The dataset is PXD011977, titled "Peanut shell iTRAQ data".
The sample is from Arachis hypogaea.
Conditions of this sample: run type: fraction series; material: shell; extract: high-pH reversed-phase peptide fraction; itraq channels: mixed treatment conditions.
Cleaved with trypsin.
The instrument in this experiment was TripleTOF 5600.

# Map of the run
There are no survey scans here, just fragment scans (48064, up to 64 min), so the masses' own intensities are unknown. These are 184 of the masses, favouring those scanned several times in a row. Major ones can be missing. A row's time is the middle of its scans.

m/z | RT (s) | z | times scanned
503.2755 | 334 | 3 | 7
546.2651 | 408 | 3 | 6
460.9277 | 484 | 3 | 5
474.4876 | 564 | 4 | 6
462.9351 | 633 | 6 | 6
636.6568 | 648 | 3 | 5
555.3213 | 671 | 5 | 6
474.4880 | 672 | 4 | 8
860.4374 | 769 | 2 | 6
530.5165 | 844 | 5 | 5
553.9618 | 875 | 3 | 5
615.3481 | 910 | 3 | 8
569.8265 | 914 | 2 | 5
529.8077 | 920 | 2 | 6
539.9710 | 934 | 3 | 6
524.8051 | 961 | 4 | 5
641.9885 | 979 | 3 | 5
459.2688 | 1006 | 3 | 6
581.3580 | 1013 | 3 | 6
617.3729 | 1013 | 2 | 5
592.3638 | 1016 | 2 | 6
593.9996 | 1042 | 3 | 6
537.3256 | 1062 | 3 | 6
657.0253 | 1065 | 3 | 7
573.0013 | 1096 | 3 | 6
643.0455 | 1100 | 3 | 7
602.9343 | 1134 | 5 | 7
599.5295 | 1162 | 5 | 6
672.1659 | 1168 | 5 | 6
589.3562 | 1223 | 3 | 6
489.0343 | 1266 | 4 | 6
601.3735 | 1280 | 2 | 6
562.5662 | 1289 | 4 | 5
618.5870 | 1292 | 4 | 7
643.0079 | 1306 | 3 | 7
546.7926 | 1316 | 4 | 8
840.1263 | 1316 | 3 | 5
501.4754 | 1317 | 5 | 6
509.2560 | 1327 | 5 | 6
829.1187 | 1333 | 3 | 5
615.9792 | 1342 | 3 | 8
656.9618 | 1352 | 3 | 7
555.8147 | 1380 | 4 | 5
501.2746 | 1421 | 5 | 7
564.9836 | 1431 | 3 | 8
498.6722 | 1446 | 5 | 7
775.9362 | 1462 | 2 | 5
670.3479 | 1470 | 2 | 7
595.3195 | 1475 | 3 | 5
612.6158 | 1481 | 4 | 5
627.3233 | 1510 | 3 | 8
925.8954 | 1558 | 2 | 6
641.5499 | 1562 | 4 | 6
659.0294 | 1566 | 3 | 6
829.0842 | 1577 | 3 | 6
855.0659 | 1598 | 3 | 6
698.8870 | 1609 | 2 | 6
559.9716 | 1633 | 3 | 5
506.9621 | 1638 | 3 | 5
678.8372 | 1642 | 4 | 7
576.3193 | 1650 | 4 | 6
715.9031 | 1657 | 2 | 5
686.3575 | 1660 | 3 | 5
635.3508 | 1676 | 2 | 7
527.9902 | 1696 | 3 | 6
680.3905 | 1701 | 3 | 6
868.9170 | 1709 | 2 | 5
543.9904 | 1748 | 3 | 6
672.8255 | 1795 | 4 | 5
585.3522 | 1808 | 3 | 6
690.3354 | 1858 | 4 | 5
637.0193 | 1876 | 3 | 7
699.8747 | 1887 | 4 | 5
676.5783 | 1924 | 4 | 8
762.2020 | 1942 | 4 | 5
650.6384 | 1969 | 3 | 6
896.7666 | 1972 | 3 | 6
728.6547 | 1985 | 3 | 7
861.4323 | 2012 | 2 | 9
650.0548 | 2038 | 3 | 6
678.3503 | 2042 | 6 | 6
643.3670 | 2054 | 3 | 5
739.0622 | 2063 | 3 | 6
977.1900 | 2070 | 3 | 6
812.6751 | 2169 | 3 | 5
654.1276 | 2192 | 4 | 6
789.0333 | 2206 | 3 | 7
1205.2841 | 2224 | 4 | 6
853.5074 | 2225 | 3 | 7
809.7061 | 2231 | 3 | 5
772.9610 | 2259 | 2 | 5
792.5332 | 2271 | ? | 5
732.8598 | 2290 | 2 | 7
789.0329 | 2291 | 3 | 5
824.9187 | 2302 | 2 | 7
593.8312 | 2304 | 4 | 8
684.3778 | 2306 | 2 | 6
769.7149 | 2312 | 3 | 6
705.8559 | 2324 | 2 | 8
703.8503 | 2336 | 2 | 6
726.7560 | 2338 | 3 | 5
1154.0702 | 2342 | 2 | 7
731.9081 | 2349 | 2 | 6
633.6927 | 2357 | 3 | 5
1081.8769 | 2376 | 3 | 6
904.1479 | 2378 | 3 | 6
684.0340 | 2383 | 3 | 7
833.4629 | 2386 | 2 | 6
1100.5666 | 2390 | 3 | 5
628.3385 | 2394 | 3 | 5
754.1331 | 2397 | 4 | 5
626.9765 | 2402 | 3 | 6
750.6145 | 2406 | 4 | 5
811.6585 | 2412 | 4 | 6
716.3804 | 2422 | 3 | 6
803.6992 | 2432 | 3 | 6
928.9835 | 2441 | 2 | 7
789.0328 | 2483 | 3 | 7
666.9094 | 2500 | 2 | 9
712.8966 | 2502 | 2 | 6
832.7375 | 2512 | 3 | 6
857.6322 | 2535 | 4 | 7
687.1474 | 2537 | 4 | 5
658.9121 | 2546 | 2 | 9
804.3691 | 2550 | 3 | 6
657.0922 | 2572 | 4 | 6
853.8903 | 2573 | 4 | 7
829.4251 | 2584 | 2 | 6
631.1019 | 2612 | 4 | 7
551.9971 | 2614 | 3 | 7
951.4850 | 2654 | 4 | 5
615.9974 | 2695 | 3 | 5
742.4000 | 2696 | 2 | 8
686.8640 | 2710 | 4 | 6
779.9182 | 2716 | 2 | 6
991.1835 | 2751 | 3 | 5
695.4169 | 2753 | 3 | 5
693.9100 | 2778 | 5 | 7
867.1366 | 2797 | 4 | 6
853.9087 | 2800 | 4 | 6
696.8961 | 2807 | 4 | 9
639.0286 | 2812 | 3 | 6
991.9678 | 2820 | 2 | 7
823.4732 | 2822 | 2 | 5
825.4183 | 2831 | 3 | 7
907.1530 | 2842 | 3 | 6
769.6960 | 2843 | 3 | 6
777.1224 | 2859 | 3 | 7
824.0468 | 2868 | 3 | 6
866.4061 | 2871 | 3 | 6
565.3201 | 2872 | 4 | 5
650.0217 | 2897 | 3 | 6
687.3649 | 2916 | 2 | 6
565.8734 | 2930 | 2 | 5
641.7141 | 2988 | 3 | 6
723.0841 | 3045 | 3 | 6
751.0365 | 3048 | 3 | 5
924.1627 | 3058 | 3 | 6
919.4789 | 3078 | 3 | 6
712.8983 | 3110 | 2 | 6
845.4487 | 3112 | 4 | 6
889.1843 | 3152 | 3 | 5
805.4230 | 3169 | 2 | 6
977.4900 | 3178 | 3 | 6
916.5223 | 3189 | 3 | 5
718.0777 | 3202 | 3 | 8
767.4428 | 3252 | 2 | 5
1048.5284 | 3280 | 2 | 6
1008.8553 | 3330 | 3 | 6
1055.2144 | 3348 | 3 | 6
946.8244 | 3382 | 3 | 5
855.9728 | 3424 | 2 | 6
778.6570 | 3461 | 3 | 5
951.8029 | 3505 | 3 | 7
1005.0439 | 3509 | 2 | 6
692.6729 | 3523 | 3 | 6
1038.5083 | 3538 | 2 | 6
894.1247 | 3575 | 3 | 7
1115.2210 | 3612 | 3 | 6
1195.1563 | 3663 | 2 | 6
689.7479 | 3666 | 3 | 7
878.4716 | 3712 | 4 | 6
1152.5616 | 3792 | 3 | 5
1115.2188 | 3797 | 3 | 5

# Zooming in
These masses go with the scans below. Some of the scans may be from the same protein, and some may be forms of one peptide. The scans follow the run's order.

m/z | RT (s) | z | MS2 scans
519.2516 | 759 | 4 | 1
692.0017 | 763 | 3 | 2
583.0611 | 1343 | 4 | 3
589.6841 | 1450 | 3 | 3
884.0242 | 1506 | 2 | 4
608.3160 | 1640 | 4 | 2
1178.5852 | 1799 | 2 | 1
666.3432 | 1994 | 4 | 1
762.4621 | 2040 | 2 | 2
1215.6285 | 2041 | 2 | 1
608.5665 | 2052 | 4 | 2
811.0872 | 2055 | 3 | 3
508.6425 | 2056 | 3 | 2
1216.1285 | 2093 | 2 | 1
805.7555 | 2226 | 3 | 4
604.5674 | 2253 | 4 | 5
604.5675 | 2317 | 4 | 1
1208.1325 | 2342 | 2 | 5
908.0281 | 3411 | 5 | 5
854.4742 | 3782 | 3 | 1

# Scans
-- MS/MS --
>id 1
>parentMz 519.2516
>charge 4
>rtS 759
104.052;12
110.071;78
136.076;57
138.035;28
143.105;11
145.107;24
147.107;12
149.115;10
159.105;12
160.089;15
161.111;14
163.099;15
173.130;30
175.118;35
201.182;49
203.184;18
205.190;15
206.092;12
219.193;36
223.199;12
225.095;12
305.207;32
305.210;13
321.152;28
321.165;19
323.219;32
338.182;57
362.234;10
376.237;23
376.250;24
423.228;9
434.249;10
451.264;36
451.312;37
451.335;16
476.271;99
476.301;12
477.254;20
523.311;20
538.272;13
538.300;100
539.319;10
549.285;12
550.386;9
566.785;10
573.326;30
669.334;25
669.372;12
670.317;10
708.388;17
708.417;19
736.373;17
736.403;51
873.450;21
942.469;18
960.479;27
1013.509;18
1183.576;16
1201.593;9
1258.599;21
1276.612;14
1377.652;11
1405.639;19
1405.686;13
ID: (+304.21)-GNPYHSATSGEMSIYR, confident, 99%
Peak assignments: {"y1 +R": 175.118, "y2 +Y": 338.182, "y3 +I": 451.264, "y4 +S": 538.300, "y5 +M": 669.334, "b1 +(+304.21)-G": 362.234, "b2 +N": 476.271, "b3 +P": 573.326, "b4 +Y": 736.403, "b5 +H": 873.450, "b6 +S": 960.479, "b8++ +AT": 566.785, "b10 +SG": 1276.612, "y2-NH3": 321.152, "b6-H2O": 942.469, "b7-H2O": 1013.509, "b9-H2O": 1201.593, "b10-H2O": 1258.599, "internal-HS": 225.095, "imm M": 104.052, "imm H": 110.071, "imm Y": 136.076, "cleaved tag": 305.210}

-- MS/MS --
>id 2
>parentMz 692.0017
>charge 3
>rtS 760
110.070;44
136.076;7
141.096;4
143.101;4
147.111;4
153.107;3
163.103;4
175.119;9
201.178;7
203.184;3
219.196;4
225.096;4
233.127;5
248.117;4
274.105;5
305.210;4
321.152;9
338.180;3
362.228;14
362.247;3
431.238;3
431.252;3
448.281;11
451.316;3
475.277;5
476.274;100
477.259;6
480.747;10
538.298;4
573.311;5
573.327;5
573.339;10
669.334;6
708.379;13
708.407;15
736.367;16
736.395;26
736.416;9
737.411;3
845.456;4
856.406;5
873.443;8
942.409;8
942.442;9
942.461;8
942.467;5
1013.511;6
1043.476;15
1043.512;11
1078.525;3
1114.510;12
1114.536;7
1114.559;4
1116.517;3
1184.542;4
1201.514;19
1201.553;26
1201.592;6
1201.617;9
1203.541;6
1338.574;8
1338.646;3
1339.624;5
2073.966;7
Same neutral mass as scan 1, at another charge and at about the same time. Recurring here: that scan's b2, b3, b4, b5, y1, y2, y4 and y5.
ID: (+304.21)-GNPYHSATSGEMSIYR, confident, 99%
Peak assignments: {"y1 +R": 175.119, "y2 +Y": 338.180, "y4 +SI": 538.298, "y5 +M": 669.334, "y8 +SGE": 942.442, "y9 +T": 1043.476, "y10 +A": 1114.510, "y11 +S": 1201.553, "b1 +(+304.21)-G": 362.228, "b2 +N": 476.274, "b3 +P": 573.327, "b4 +Y": 736.395, "b5 +H": 873.443, "b6++ +S": 480.747, "y2-NH3": 321.152, "y11-NH3": 1184.542, "b5-NH3": 856.406, "b6-H2O": 942.467, "b7-H2O": 1013.511, "b8-H2O": 1114.559, "b9-H2O": 1201.592, "a2": 448.281, "a5": 845.456, "internal-HS": 225.096, "imm H": 110.070, "imm Y": 136.076, "cleaved tag": 305.210}

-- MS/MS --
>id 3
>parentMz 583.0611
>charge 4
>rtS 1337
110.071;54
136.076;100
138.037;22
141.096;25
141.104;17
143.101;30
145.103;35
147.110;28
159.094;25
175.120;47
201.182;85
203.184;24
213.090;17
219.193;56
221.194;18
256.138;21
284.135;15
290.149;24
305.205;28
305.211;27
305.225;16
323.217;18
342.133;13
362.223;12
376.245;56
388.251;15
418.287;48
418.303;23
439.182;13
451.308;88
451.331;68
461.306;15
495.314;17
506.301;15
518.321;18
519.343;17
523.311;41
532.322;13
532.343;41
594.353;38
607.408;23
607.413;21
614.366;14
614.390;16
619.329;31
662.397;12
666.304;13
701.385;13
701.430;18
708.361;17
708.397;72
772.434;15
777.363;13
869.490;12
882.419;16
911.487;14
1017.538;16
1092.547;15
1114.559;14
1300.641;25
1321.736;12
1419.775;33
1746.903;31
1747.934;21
ID: (+304.21)-AFANPPDELNSPASYK(+304.21), probable, 90%
Peak assignments: {"y2 +YK(+304.21)": 614.390, "y5 +PAS": 869.490, "b1 +(+304.21)-A": 376.245, "b2 +F": 523.311, "b3 +A": 594.353, "b4 +N": 708.397, "b7 +PPD": 1017.538, "a2": 495.314, "internal-PPDE": 439.182, "internal-PPDELN": 666.304, "imm Y": 136.076, "cleaved tag": 305.211}

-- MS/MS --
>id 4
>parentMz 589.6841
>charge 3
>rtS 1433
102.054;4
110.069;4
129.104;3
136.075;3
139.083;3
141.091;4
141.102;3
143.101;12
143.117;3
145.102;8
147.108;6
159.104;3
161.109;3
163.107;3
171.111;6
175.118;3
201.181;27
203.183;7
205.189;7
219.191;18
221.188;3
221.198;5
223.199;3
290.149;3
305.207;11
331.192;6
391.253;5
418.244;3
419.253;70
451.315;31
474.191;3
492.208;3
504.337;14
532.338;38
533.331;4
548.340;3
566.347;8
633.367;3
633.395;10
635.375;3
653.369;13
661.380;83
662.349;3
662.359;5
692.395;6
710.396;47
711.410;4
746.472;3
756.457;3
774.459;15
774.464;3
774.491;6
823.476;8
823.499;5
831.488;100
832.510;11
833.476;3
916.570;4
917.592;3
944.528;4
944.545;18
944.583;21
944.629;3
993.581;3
ID: (+304.21)-NIEIGIIGSDK(+304.21), confident, 99%
Peak assignments: {"y1 +K(+304.21)": 451.315, "y2 +D": 566.347, "y3 +S": 653.369, "y4 +G": 710.396, "y5 +I": 823.476, "y7 +GI": 993.581, "b1 +(+304.21)-N": 419.253, "b2 +I": 532.338, "b3 +E": 661.380, "b4 +I": 774.464, "b5 +G": 831.488, "b6 +I": 944.583, "y2-H2O": 548.340, "y3-H2O": 635.375, "y4-H2O": 692.395, "b4-H2O": 756.457, "a1": 391.253, "a2": 504.337, "a3": 633.395, "a4": 746.472, "a6": 916.570, "internal-IG-CO": 143.117, "internal-IG": 171.111, "imm E": 102.054}

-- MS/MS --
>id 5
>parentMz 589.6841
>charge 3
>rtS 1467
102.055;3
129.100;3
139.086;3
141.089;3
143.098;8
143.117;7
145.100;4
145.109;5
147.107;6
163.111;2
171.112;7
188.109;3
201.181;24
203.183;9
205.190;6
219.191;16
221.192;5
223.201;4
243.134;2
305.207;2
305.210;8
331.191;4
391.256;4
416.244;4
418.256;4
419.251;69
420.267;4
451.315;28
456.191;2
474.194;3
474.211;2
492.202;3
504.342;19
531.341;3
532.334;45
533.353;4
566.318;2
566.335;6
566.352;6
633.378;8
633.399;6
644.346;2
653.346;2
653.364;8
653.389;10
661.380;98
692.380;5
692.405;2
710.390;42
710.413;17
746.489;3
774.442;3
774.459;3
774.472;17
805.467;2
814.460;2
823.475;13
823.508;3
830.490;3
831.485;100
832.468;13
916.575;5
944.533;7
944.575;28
Same precursor as scan 4. Recurring here: scan 4's b3, b4, b5, b6, y1, y2, y4 and y5.
ID: (+304.21)-NIEIGIIGSDK(+304.21), confident, 99%
Peak assignments: {"y1 +K(+304.21)": 451.315, "y2 +D": 566.352, "y3 +S": 653.389, "y4 +G": 710.390, "y5 +I": 823.475, "b1 +(+304.21)-N": 419.251, "b2 +I": 532.334, "b3 +E": 661.380, "b4 +I": 774.472, "b5 +G": 831.485, "b6 +I": 944.575, "y4-H2O": 692.380, "y5-H2O": 805.467, "b3-NH3": 644.346, "b5-NH3": 814.460, "a1": 391.256, "a2": 504.342, "a3": 633.378, "a6": 916.575, "internal-IG-CO": 143.117, "internal-IG": 171.112, "internal-IE": 243.134, "imm E": 102.055, "cleaved tag": 305.210}

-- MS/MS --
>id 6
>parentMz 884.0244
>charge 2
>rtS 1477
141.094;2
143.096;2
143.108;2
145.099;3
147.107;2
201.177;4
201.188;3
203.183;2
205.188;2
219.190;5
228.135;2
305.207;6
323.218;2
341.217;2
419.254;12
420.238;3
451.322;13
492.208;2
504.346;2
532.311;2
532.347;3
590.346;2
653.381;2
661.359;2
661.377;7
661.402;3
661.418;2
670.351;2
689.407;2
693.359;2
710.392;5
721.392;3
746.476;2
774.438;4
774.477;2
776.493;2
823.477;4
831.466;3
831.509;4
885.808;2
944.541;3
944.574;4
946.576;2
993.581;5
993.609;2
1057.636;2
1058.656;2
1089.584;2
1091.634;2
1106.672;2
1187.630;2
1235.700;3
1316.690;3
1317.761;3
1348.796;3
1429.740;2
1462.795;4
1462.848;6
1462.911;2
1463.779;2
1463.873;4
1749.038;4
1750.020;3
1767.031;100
The same neutral mass as scan 4, in a different charge state. The peaks in common include that scan's b3, b4, b6, y1, y3, y4, y5 and y7.
ID: (+304.21)-NIEIGIIGSDK(+304.21), confident, 99%
Peak assignments: {"y1 +K(+304.21)": 451.322, "y3 +SD": 653.381, "y4 +G": 710.392, "y5 +I": 823.477, "y7 +GI": 993.581, "y8 +I": 1106.672, "y9 +E": 1235.700, "y10 +I": 1348.796, "b1 +(+304.21)-N": 419.254, "b2 +I": 532.347, "b3 +E": 661.377, "b4 +I": 774.477, "b6 +GI": 944.574, "b7 +I": 1057.636, "y4-NH3": 693.359, "a2": 504.346, "prec": 1767.031, "internal-GIIG": 341.217}

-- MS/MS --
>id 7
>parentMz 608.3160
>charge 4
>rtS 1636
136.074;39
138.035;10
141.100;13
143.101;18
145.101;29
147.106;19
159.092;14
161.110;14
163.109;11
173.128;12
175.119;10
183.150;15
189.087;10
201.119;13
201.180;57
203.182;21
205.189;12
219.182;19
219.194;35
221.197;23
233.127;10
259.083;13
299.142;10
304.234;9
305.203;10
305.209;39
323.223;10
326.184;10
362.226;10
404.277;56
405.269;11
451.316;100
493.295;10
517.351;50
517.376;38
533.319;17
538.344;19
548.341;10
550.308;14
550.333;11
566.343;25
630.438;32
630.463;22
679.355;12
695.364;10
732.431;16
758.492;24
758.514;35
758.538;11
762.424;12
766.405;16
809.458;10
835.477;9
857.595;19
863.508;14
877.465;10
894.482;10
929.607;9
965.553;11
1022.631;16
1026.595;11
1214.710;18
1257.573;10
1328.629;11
ID: no peptide assigned

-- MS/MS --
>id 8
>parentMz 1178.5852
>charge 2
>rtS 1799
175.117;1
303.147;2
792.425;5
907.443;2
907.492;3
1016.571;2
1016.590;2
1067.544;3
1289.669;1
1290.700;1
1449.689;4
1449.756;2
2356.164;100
ID: YRVENLYEGPLDDQYAAAIR, possible, 60%
Peak assignments: {"y1 +R": 175.117, "y7": 792.425, "y12": 1289.669, "b12": 1449.689, "b2-NH3": 303.147, "prec": 2356.164}

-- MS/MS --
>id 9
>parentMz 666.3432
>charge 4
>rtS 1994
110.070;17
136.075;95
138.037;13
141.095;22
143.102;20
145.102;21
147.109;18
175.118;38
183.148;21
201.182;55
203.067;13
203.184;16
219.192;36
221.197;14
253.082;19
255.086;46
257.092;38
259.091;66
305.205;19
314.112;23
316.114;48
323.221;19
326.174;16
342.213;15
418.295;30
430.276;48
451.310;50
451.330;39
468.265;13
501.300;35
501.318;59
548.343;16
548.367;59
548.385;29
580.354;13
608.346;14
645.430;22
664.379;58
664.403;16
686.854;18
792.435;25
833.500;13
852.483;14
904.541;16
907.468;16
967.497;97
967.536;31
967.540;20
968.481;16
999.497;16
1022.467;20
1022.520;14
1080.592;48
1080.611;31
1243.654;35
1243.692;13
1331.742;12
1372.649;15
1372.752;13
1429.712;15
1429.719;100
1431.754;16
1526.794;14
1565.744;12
ID: (+304.21)-YRVEN(+0.98)LYEGPLDDQYAAAIR via the M+1 peak, probable, 90%
Peak assignments: {"y1 +R": 175.118, "y4 +AAI": 430.276, "y5 +A": 501.318, "y6 +Y": 664.379, "y7 +Q": 792.435, "y8 +D": 907.468, "b4": 852.483, "b5 +N(+0.98)": 967.497, "b6 +L": 1080.592, "b7 +Y": 1243.654, "b8++ +E": 686.854, "b9 +G": 1429.719, "b10 +P": 1526.794, "b14++": 999.497, "y3-NH3": 342.213, "imm Y": 136.075}

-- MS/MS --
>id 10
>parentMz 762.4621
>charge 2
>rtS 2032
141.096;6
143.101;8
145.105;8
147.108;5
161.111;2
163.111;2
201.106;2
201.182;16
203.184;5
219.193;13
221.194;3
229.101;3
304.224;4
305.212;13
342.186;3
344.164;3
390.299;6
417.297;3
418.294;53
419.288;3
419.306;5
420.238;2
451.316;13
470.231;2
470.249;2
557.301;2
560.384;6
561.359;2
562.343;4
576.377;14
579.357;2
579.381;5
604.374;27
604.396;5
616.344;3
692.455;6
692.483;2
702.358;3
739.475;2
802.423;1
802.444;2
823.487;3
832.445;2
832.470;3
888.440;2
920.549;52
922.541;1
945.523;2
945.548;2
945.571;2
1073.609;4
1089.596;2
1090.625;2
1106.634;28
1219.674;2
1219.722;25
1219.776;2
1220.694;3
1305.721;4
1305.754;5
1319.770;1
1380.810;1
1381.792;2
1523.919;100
ID: (+304.21)-LWPMLQK(+304.21), confident, 99%
Peak assignments: {"y1 +K(+304.21)": 451.316, "y2 +Q": 579.381, "y3 +L": 692.455, "y4 +M": 823.487, "y5 +P": 920.549, "y6 +W": 1106.634, "b1 +(+304.21)-L": 418.294, "b2 +W": 604.374, "b4 +PM": 832.470, "b5 +L": 945.548, "b6 +Q": 1073.609, "y2-NH3": 562.343, "y6-NH3": 1089.596, "a1": 390.299, "a2": 576.377, "prec": 1523.919, "internal-PM-CO": 201.106, "internal-PM": 229.101, "cleaved tag": 305.212}

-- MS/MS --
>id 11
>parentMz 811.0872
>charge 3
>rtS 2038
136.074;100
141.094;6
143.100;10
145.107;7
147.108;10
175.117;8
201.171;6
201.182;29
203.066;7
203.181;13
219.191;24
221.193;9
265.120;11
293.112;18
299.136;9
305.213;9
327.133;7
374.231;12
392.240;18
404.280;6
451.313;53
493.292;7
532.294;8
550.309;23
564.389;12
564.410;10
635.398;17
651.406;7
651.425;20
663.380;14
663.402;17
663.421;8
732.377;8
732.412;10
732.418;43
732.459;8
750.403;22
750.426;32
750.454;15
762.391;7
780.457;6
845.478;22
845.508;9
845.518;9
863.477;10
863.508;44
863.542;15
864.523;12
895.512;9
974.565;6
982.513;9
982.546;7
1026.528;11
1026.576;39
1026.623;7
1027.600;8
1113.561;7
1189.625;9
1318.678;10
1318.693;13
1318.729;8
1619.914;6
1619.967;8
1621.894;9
ID: (+304.21)-STGISLYYEMSDESLK(+304.21), probable, 90%
Peak assignments: {"y1 +K(+304.21)": 451.313, "y2 +L": 564.410, "y3 +S": 651.425, "y4 +E": 780.457, "y5 +D": 895.512, "y6 +S": 982.546, "y7 +M": 1113.561, "b1 +(+304.21)-S": 392.240, "b2 +T": 493.292, "b3 +G": 550.309, "b4 +I": 663.402, "b5 +S": 750.426, "b6 +L": 863.508, "b7 +Y": 1026.576, "b8 +Y": 1189.625, "b9 +E": 1318.678, "b3-H2O": 532.294, "b5-H2O": 732.418, "b6-H2O": 845.508, "a4": 635.398, "internal-SD": 203.066, "internal-YE": 293.112, "internal-YY-CO": 299.136, "internal-YY": 327.133, "imm Y": 136.074, "cleaved tag": 305.213}

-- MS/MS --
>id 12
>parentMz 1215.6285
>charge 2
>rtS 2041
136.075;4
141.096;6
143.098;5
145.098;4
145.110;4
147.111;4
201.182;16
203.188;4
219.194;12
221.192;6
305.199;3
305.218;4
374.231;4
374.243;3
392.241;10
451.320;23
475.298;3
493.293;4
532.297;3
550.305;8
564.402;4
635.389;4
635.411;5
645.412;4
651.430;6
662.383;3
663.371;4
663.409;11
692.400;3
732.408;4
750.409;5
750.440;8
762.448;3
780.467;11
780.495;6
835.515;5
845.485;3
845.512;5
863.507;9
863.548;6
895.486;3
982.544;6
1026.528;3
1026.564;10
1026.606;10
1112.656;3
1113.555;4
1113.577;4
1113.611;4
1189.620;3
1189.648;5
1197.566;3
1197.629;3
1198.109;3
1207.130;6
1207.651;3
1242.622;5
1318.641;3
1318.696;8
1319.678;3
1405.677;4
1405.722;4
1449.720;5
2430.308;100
ID: (+304.21)-STGISLYYEMTDEALK(+304.21) via the M+1 peak, confident, 99%
Peak assignments: {"y1 +K(+304.21)": 451.320, "y2 +L": 564.402, "b1 +(+304.21)-S": 392.241, "b2 +T": 493.293, "b3 +G": 550.305, "b4 +I": 663.409, "b5 +S": 750.440, "b6 +L": 863.507, "b7 +Y": 1026.564, "b8 +Y": 1189.648, "b9 +E": 1318.696, "b10 +M": 1449.720, "b3-H2O": 532.297, "b5-H2O": 732.408, "b6-H2O": 845.512, "a6": 835.515, "imm Y": 136.075}

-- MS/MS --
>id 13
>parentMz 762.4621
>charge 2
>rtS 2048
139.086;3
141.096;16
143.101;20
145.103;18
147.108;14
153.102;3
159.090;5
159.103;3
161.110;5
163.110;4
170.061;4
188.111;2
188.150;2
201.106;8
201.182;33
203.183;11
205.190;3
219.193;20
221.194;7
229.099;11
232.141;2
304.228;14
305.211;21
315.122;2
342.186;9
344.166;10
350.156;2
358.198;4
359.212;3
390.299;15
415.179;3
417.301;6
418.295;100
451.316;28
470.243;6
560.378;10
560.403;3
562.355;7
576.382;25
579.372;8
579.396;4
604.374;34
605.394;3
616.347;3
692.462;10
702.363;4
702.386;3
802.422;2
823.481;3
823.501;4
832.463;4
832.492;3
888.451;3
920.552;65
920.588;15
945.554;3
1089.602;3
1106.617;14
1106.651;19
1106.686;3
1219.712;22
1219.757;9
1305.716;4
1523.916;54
The same precursor as scan 10 and at about the same time. The peaks in common include that scan's b4, b5, y1, y2, y3, y4, y5 and y6.
ID: (+304.21)-LWPMLQK(+304.21), confident, 99%
Peak assignments: {"y1 +K(+304.21)": 451.316, "y2 +Q": 579.372, "y3 +L": 692.462, "y4 +M": 823.501, "y5 +P": 920.552, "y6 +W": 1106.617, "b1 +(+304.21)-L": 418.295, "b2 +W": 604.374, "b4 +PM": 832.463, "b5 +L": 945.554, "y2-NH3": 562.355, "y6-NH3": 1089.602, "a1": 390.299, "a2": 576.382, "prec": 1523.916, "internal-PM-CO": 201.106, "internal-PM": 229.099, "internal-WPM": 415.179, "internal-PMLQ": 470.243, "imm W": 159.090, "cleaved tag": 305.211}

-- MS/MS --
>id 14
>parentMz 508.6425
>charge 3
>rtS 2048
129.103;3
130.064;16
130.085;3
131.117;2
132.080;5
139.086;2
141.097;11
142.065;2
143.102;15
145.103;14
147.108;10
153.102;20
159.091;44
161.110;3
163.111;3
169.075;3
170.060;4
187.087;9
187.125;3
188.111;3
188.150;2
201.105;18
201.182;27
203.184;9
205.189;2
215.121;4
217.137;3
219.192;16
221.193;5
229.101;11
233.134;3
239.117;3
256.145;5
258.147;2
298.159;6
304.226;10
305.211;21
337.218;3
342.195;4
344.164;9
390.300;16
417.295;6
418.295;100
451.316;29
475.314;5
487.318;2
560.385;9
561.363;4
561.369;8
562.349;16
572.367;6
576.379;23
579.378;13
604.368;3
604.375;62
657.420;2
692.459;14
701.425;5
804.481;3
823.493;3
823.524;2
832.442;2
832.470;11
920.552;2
Same neutral mass as scan 10, in a different charge state and at about the same time. The peaks in common include scan 10's b1, b2, b4, y1, y2, y3, y4 and y5.
ID: (+304.21)-LWPMLQK(+304.21), confident, 99%
Peak assignments: {"y1 +K(+304.21)": 451.316, "y2 +Q": 579.378, "y3 +L": 692.459, "y4 +M": 823.493, "y5 +P": 920.552, "b1 +(+304.21)-L": 418.295, "b2 +W": 604.375, "b3 +P": 701.425, "b4 +M": 832.470, "y2-H2O": 561.363, "y2-NH3": 562.349, "a1": 390.300, "a2": 576.379, "internal-PM-CO": 201.105, "internal-PM": 229.101, "imm W": 159.091, "cleaved tag": 305.211}

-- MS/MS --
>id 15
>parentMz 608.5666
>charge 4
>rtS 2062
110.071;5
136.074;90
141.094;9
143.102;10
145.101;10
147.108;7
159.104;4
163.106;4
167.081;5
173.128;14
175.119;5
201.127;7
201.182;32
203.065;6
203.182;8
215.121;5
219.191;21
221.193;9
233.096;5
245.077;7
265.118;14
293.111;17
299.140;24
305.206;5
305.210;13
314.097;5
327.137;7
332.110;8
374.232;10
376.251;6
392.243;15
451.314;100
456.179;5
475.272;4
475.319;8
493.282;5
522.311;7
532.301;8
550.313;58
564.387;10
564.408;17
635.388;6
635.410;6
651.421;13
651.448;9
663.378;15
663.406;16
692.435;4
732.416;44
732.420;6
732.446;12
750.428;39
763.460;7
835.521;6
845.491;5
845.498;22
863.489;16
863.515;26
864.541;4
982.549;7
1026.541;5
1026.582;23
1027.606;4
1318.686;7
Same neutral mass as scan 11, at another charge and at about the same time. The peaks in common include that scan's b4, b5, b6, b7, b9, y1, y2 and y6.
ID: (+304.21)-STGISLYYEMSDESLK(+304.21), likely, 80%; alternatively (+304.21)-STGISLYYEM(+15.99)SDEALK(+304.21), unlikely, 10%
Different peptides fit this precursor.
Peak assignments for the first candidate: {"y1 +K(+304.21)": 451.314, "y2 +L": 564.408, "y6": 982.549, "b1 +(+304.21)-S": 392.243, "b3 +TG": 550.313, "b4 +I": 663.406, "b5 +S": 750.428, "b6 +L": 863.515, "b7 +Y": 1026.582, "b9 +YE": 1318.686, "y4-NH3": 763.460, "b3-H2O": 532.301, "b5-H2O": 732.420, "b6-H2O": 845.498, "a3": 522.311, "a6": 835.521, "internal-SD": 203.065, "internal-DE": 245.077, "internal-YE-CO": 265.118, "internal-YE": 293.111, "internal-YY-CO": 299.140, "internal-SDE-H2O": 314.097, "internal-YY": 327.137, "internal-SDE": 332.110, "internal-YYE": 456.179, "imm Y": 136.074}

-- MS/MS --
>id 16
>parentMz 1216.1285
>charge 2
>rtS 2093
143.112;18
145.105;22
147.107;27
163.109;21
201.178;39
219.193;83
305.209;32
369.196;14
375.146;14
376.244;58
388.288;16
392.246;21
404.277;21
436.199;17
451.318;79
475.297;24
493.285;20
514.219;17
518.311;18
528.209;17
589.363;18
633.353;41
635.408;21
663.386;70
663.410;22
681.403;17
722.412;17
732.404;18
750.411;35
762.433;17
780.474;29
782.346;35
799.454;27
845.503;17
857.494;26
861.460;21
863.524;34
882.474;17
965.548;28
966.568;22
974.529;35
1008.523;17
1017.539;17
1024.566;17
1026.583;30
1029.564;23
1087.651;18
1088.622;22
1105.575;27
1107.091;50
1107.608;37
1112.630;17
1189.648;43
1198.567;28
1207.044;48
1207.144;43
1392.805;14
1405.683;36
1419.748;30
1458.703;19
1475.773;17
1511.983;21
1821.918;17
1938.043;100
The same neutral mass as scan 11, in a different charge state. The peaks in common include that scan's b1, b2, b4, b6, b7, b8, y1 and y4.
ID: (+304.21)-STGISLYYEMSDESLK(+304.21), likely, 75%
Peak assignments: {"y1 +K(+304.21)": 451.318, "y4 +ESL": 780.474, "y9": 1405.683, "b1 +(+304.21)-S": 392.246, "b2 +T": 493.285, "b4 +GI": 663.386, "b6 +SL": 863.524, "b7 +Y": 1026.583, "b8 +Y": 1189.648, "b6-H2O": 845.503, "a4": 635.408, "prec-H2O++": 1207.144}

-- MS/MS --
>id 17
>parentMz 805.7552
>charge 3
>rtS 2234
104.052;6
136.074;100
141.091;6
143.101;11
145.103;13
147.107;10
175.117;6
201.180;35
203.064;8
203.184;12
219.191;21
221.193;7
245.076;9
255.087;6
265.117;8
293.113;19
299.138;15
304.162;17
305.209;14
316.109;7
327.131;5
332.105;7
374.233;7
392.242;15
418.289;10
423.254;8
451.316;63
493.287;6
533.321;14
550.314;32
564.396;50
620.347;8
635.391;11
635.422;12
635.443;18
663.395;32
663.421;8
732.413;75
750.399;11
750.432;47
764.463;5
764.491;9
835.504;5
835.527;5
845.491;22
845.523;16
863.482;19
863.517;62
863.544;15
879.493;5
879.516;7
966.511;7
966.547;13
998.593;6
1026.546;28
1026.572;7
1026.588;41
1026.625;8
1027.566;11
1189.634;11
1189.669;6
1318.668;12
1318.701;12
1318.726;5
ID: (+304.21)-STGISLYYEMSDEALK(+304.21), confident, 99%
Peak assignments: {"y1 +K(+304.21)": 451.316, "y2 +L": 564.396, "y3 +A": 635.443, "y4 +E": 764.491, "y5 +D": 879.516, "y6 +S": 966.547, "b1 +(+304.21)-S": 392.242, "b2 +T": 493.287, "b3 +G": 550.314, "b4 +I": 663.395, "b5 +S": 750.432, "b6 +L": 863.517, "b7 +Y": 1026.572, "b8 +Y": 1189.634, "b9 +E": 1318.668, "y4-NH3++": 374.233, "b5-H2O": 732.413, "b6-H2O": 845.491, "internal-SD": 203.064, "internal-DE": 245.076, "internal-YE-CO": 265.117, "internal-YE": 293.113, "internal-YY-CO": 299.138, "internal-YY": 327.131, "internal-SDE": 332.105, "imm M": 104.052, "imm Y": 136.074, "cleaved tag": 305.209}

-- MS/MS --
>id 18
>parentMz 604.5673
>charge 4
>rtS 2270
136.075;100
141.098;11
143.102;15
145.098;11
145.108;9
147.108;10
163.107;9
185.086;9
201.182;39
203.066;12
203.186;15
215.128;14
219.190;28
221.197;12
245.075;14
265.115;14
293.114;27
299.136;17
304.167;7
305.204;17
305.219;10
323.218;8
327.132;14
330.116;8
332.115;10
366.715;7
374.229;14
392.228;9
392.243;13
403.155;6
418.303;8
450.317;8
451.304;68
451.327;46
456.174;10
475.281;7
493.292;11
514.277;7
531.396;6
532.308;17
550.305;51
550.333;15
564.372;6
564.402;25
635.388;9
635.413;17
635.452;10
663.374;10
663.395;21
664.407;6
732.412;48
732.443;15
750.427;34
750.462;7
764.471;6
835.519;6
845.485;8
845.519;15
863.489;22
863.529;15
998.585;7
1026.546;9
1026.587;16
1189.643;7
Same neutral mass as scan 17, in a different charge state. The peaks in common include that scan's b4, b5, b6, b7, b8, y1, y2 and y3.
ID: (+304.21)-STGISLYYEMSDEALK(+304.21), confident, 99%
Peak assignments: {"y1 +K(+304.21)": 451.327, "y2 +L": 564.402, "y3 +A": 635.452, "y4 +E": 764.471, "b1 +(+304.21)-S": 392.243, "b2 +T": 493.292, "b3 +G": 550.305, "b4 +I": 663.395, "b5 +S": 750.427, "b6 +L": 863.529, "b7 +Y": 1026.587, "b8 +Y": 1189.643, "y4-NH3++": 374.229, "b2-H2O": 475.281, "b3-H2O": 532.308, "b5-H2O": 732.412, "b6-H2O": 845.519, "a6": 835.519, "a7": 998.585, "internal-SD": 203.066, "internal-DE": 245.075, "internal-YE": 293.114, "internal-YY": 327.132, "internal-YYE": 456.174, "imm Y": 136.075}

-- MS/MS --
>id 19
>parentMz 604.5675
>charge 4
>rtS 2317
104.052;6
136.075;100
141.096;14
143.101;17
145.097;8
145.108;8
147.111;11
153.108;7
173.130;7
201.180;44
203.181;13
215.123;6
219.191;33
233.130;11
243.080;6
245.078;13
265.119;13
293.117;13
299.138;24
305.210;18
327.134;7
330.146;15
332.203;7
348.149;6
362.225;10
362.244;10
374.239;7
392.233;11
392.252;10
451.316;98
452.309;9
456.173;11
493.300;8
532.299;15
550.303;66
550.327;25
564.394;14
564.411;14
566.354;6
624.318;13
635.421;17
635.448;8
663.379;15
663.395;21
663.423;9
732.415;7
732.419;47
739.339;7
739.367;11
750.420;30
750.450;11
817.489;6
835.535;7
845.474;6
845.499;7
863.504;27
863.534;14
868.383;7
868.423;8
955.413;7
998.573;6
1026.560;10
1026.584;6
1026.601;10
Same precursor as scan 18. Recurring here: scan 18's b1, b2, b4, b5, b7, y1, y2 and y3.
ID: (+304.21)-STGISLYYEMSDEALK(+304.21), confident, 99%
Peak assignments: {"y1 +K(+304.21)": 451.316, "y2 +L": 564.411, "y3 +A": 635.448, "b1 +(+304.21)-S": 392.252, "b2 +T": 493.300, "b3 +G": 550.327, "b4 +I": 663.395, "b5 +S": 750.420, "b6 +L": 863.504, "b7 +Y": 1026.584, "y4-NH3++": 374.239, "y12-NH3++": 868.423, "b3-H2O": 532.299, "b5-H2O": 732.419, "b6-H2O": 845.499, "imm M": 104.052, "imm Y": 136.075}

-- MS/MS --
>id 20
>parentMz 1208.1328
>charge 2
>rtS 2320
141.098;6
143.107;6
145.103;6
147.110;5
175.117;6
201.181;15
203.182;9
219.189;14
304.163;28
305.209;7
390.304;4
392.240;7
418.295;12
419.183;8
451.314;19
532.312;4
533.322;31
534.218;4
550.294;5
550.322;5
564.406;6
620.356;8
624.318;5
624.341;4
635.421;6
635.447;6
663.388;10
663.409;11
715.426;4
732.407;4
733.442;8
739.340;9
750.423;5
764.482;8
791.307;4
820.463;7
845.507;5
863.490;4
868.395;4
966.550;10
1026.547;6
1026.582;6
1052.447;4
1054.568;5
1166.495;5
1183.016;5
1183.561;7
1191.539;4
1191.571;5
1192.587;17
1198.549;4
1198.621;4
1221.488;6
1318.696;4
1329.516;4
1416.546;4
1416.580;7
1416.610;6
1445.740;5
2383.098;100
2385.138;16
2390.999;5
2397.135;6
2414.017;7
Same neutral mass as scan 17, in a different charge state. The peaks in common include scan 17's b5, b7, b9, y1, y2, y3, y4 and y6.
ID: (+304.21)-STGISLYYEMSDEALK(+304.21), confident, 99%
Peak assignments: {"y1 +K(+304.21)": 451.314, "y2 +L": 564.406, "y3 +A": 635.447, "y4 +E": 764.482, "y6 +SD": 966.550, "b1 +(+304.21)-S": 392.240, "b3 +TG": 550.322, "b4 +I": 663.388, "b5 +S": 750.423, "b7 +LY": 1026.582, "b9 +YE": 1318.696, "b3-H2O": 532.312, "b5-H2O": 732.407, "b6-H2O": 845.507}

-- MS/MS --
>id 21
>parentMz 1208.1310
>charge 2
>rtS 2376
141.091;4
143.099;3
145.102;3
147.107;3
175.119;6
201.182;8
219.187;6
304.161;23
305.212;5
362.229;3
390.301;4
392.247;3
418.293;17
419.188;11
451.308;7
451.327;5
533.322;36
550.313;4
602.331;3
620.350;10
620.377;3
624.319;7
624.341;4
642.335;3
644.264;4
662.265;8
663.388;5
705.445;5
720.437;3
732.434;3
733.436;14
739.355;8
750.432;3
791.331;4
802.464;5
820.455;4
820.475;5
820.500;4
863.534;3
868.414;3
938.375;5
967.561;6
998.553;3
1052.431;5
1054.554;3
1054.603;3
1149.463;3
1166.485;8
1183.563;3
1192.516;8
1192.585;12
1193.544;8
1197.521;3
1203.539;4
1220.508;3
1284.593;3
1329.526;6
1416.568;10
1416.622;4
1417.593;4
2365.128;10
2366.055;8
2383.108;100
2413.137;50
Same precursor as scan 20. Shared peaks include that scan's b1, b3, b4 and b5.
ID: (+304.21)-STGISLYYEMSDEALK(+304.21), probable, 90%
Peak assignments: {"y1 +K(+304.21)": 451.327, "b1 +(+304.21)-S": 392.247, "b3 +TG": 550.313, "b4 +I": 663.388, "b5 +S": 750.432, "y12-NH3++": 868.414, "cleaved tag": 305.212}

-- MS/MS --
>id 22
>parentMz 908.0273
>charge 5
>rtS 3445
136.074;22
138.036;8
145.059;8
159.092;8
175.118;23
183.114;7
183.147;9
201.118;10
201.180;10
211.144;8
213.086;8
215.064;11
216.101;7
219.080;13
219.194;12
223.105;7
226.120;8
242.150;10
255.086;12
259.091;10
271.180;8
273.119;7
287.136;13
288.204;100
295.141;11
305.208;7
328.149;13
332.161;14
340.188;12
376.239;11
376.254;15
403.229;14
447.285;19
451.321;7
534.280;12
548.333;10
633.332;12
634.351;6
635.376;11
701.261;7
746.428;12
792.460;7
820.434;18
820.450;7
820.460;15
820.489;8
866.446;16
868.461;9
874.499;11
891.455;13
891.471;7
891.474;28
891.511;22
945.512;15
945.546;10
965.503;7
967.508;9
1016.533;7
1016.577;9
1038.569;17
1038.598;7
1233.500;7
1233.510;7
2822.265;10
ID: (+304.21)-AATSGQAFPQC(+57.02)VFDHWDM(+15.99)M(+15.99)SSDPLESGSQASQLVMDIR, probable, 85%
Peak assignments: {"y1 +R": 175.118, "y2 +I": 288.204, "y3 +D": 403.229, "y4 +M": 534.280, "y5 +V": 633.332, "y6 +L": 746.428, "y7 +Q": 874.499, "b1 +(+304.21)-A": 376.254, "b2 +A": 447.285, "b3 +T": 548.333, "b4 +S": 635.376, "b6 +GQ": 820.450, "b7 +A": 891.474, "b8 +F": 1038.569, "y2-NH3": 271.180, "a6": 792.460, "internal-SGQ": 273.119, "internal-SQA": 287.136, "internal-PLE": 340.188, "imm W": 159.092}

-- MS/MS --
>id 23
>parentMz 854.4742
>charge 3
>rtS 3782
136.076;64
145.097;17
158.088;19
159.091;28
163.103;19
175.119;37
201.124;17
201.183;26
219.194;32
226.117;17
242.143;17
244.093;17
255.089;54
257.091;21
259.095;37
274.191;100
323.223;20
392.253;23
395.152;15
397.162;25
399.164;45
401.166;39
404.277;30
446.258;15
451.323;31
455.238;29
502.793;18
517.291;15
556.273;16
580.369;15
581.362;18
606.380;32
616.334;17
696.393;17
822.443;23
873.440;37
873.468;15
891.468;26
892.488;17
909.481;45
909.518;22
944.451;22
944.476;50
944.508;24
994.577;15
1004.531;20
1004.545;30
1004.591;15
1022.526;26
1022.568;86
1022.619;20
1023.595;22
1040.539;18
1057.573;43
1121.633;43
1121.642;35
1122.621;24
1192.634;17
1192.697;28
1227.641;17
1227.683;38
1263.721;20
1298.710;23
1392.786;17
ID: (+304.21)-STLTDSLVAAAGIIAQEVAGDVR, confident, 99%
Peak assignments: {"y1 +R": 175.119, "y2 +V": 274.191, "y6": 616.334, "y8 +QE": 873.440, "y9 +A": 944.476, "y10 +I": 1057.573, "y12 +GI": 1227.683, "y13 +A": 1298.710, "b3 +(+304.21)-STL": 606.380, "b5 +TD": 822.443, "b6 +S": 909.481, "b7 +L": 1022.568, "b8 +V": 1121.633, "b10 +AA": 1263.721, "y10-NH3": 1040.539, "b6-H2O": 891.468, "b7-H2O": 1004.545, "a7": 994.577, "internal-AGD": 244.093}

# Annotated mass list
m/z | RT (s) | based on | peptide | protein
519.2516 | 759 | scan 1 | (+304.21)-GNPYHSATSGEMSIYR | UTP-monosaccharide-1-phosphate uridylyltransferase (A0A445BST8)
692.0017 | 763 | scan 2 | (+304.21)-GNPYHSATSGEMSIYR | UTP-monosaccharide-1-phosphate uridylyltransferase (A0A445BST8)
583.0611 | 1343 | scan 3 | (+304.21)-AFANPPDELNSPASYK(+304.21) | DUF3700 domain-containing protein (A0A445BYK5)
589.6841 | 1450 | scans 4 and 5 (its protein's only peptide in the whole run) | (+304.21)-NIEIGIIGSDK(+304.21) | Proteasome alpha-type subunits domain-containing protein (A0A445CH21) (rests on one peptide)
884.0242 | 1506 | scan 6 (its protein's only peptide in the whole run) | (+304.21)-NIEIGIIGSDK(+304.21) | Proteasome alpha-type subunits domain-containing protein (A0A445CH21) (rests on one peptide)
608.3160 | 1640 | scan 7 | unassigned | -
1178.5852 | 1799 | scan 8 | YRVENLYEGPLDDQYAAAIR (uncertain) | Tr-type G domain-containing protein (A0A445CEE0), if the peptide is right
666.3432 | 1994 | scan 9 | (+304.21)-YRVEN(+0.98)LYEGPLDDQYAAAIR via the M+1 peak | Tr-type G domain-containing protein (A0A445CEE0)
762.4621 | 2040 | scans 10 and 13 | (+304.21)-LWPMLQK(+304.21) | Tr-type G domain-containing protein (A0A445CEE0)
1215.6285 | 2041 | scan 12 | (+304.21)-STGISLYYEMTDEALK(+304.21) via the M+1 peak | a variant or close relative of Tr-type G domain-containing protein (A0A445CEE0)
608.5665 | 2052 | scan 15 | (+304.21)-STGISLYYEMSDESLK(+304.21) (uncertain) | a variant or close relative of Tr-type G domain-containing protein (A0A445CEE0), if the peptide is right
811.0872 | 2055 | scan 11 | (+304.21)-STGISLYYEMSDESLK(+304.21) | a variant or close relative of Tr-type G domain-containing protein (A0A445CEE0)
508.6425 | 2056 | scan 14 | (+304.21)-LWPMLQK(+304.21) | Tr-type G domain-containing protein (A0A445CEE0)
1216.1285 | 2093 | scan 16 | (+304.21)-STGISLYYEMSDESLK(+304.21) (uncertain) | a variant or close relative of Tr-type G domain-containing protein (A0A445CEE0), if the peptide is right
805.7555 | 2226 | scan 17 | (+304.21)-STGISLYYEMSDEALK(+304.21) | Tr-type G domain-containing protein (A0A445CEE0)
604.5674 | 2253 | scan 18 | (+304.21)-STGISLYYEMSDEALK(+304.21) | Tr-type G domain-containing protein (A0A445CEE0)
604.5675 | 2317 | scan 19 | (+304.21)-STGISLYYEMSDEALK(+304.21) | Tr-type G domain-containing protein (A0A445CEE0)
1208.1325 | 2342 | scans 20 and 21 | (+304.21)-STGISLYYEMSDEALK(+304.21) | Tr-type G domain-containing protein (A0A445CEE0)
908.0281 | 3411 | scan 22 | (+304.21)-AATSGQAFPQC(+57.02)VFDHWDM(+15.99)M(+15.99)SSDPLESGSQASQLVMDIR | Tr-type G domain-containing protein (A0A445CEE0)
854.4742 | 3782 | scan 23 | (+304.21)-STLTDSLVAAAGIIAQEVAGDVR | Tr-type G domain-containing protein (A0A445CEE0)

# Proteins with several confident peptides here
- Scans 9, 10, 11, 12, 13, 14, 17, 18, 19, 20, 21, 22 and 23: 7 peptides of Tr-type G domain-containing protein (Ahy_A07g035773, A0A445CEE0) or of its close relatives. Scans 8, 15 and 16 may belong here too.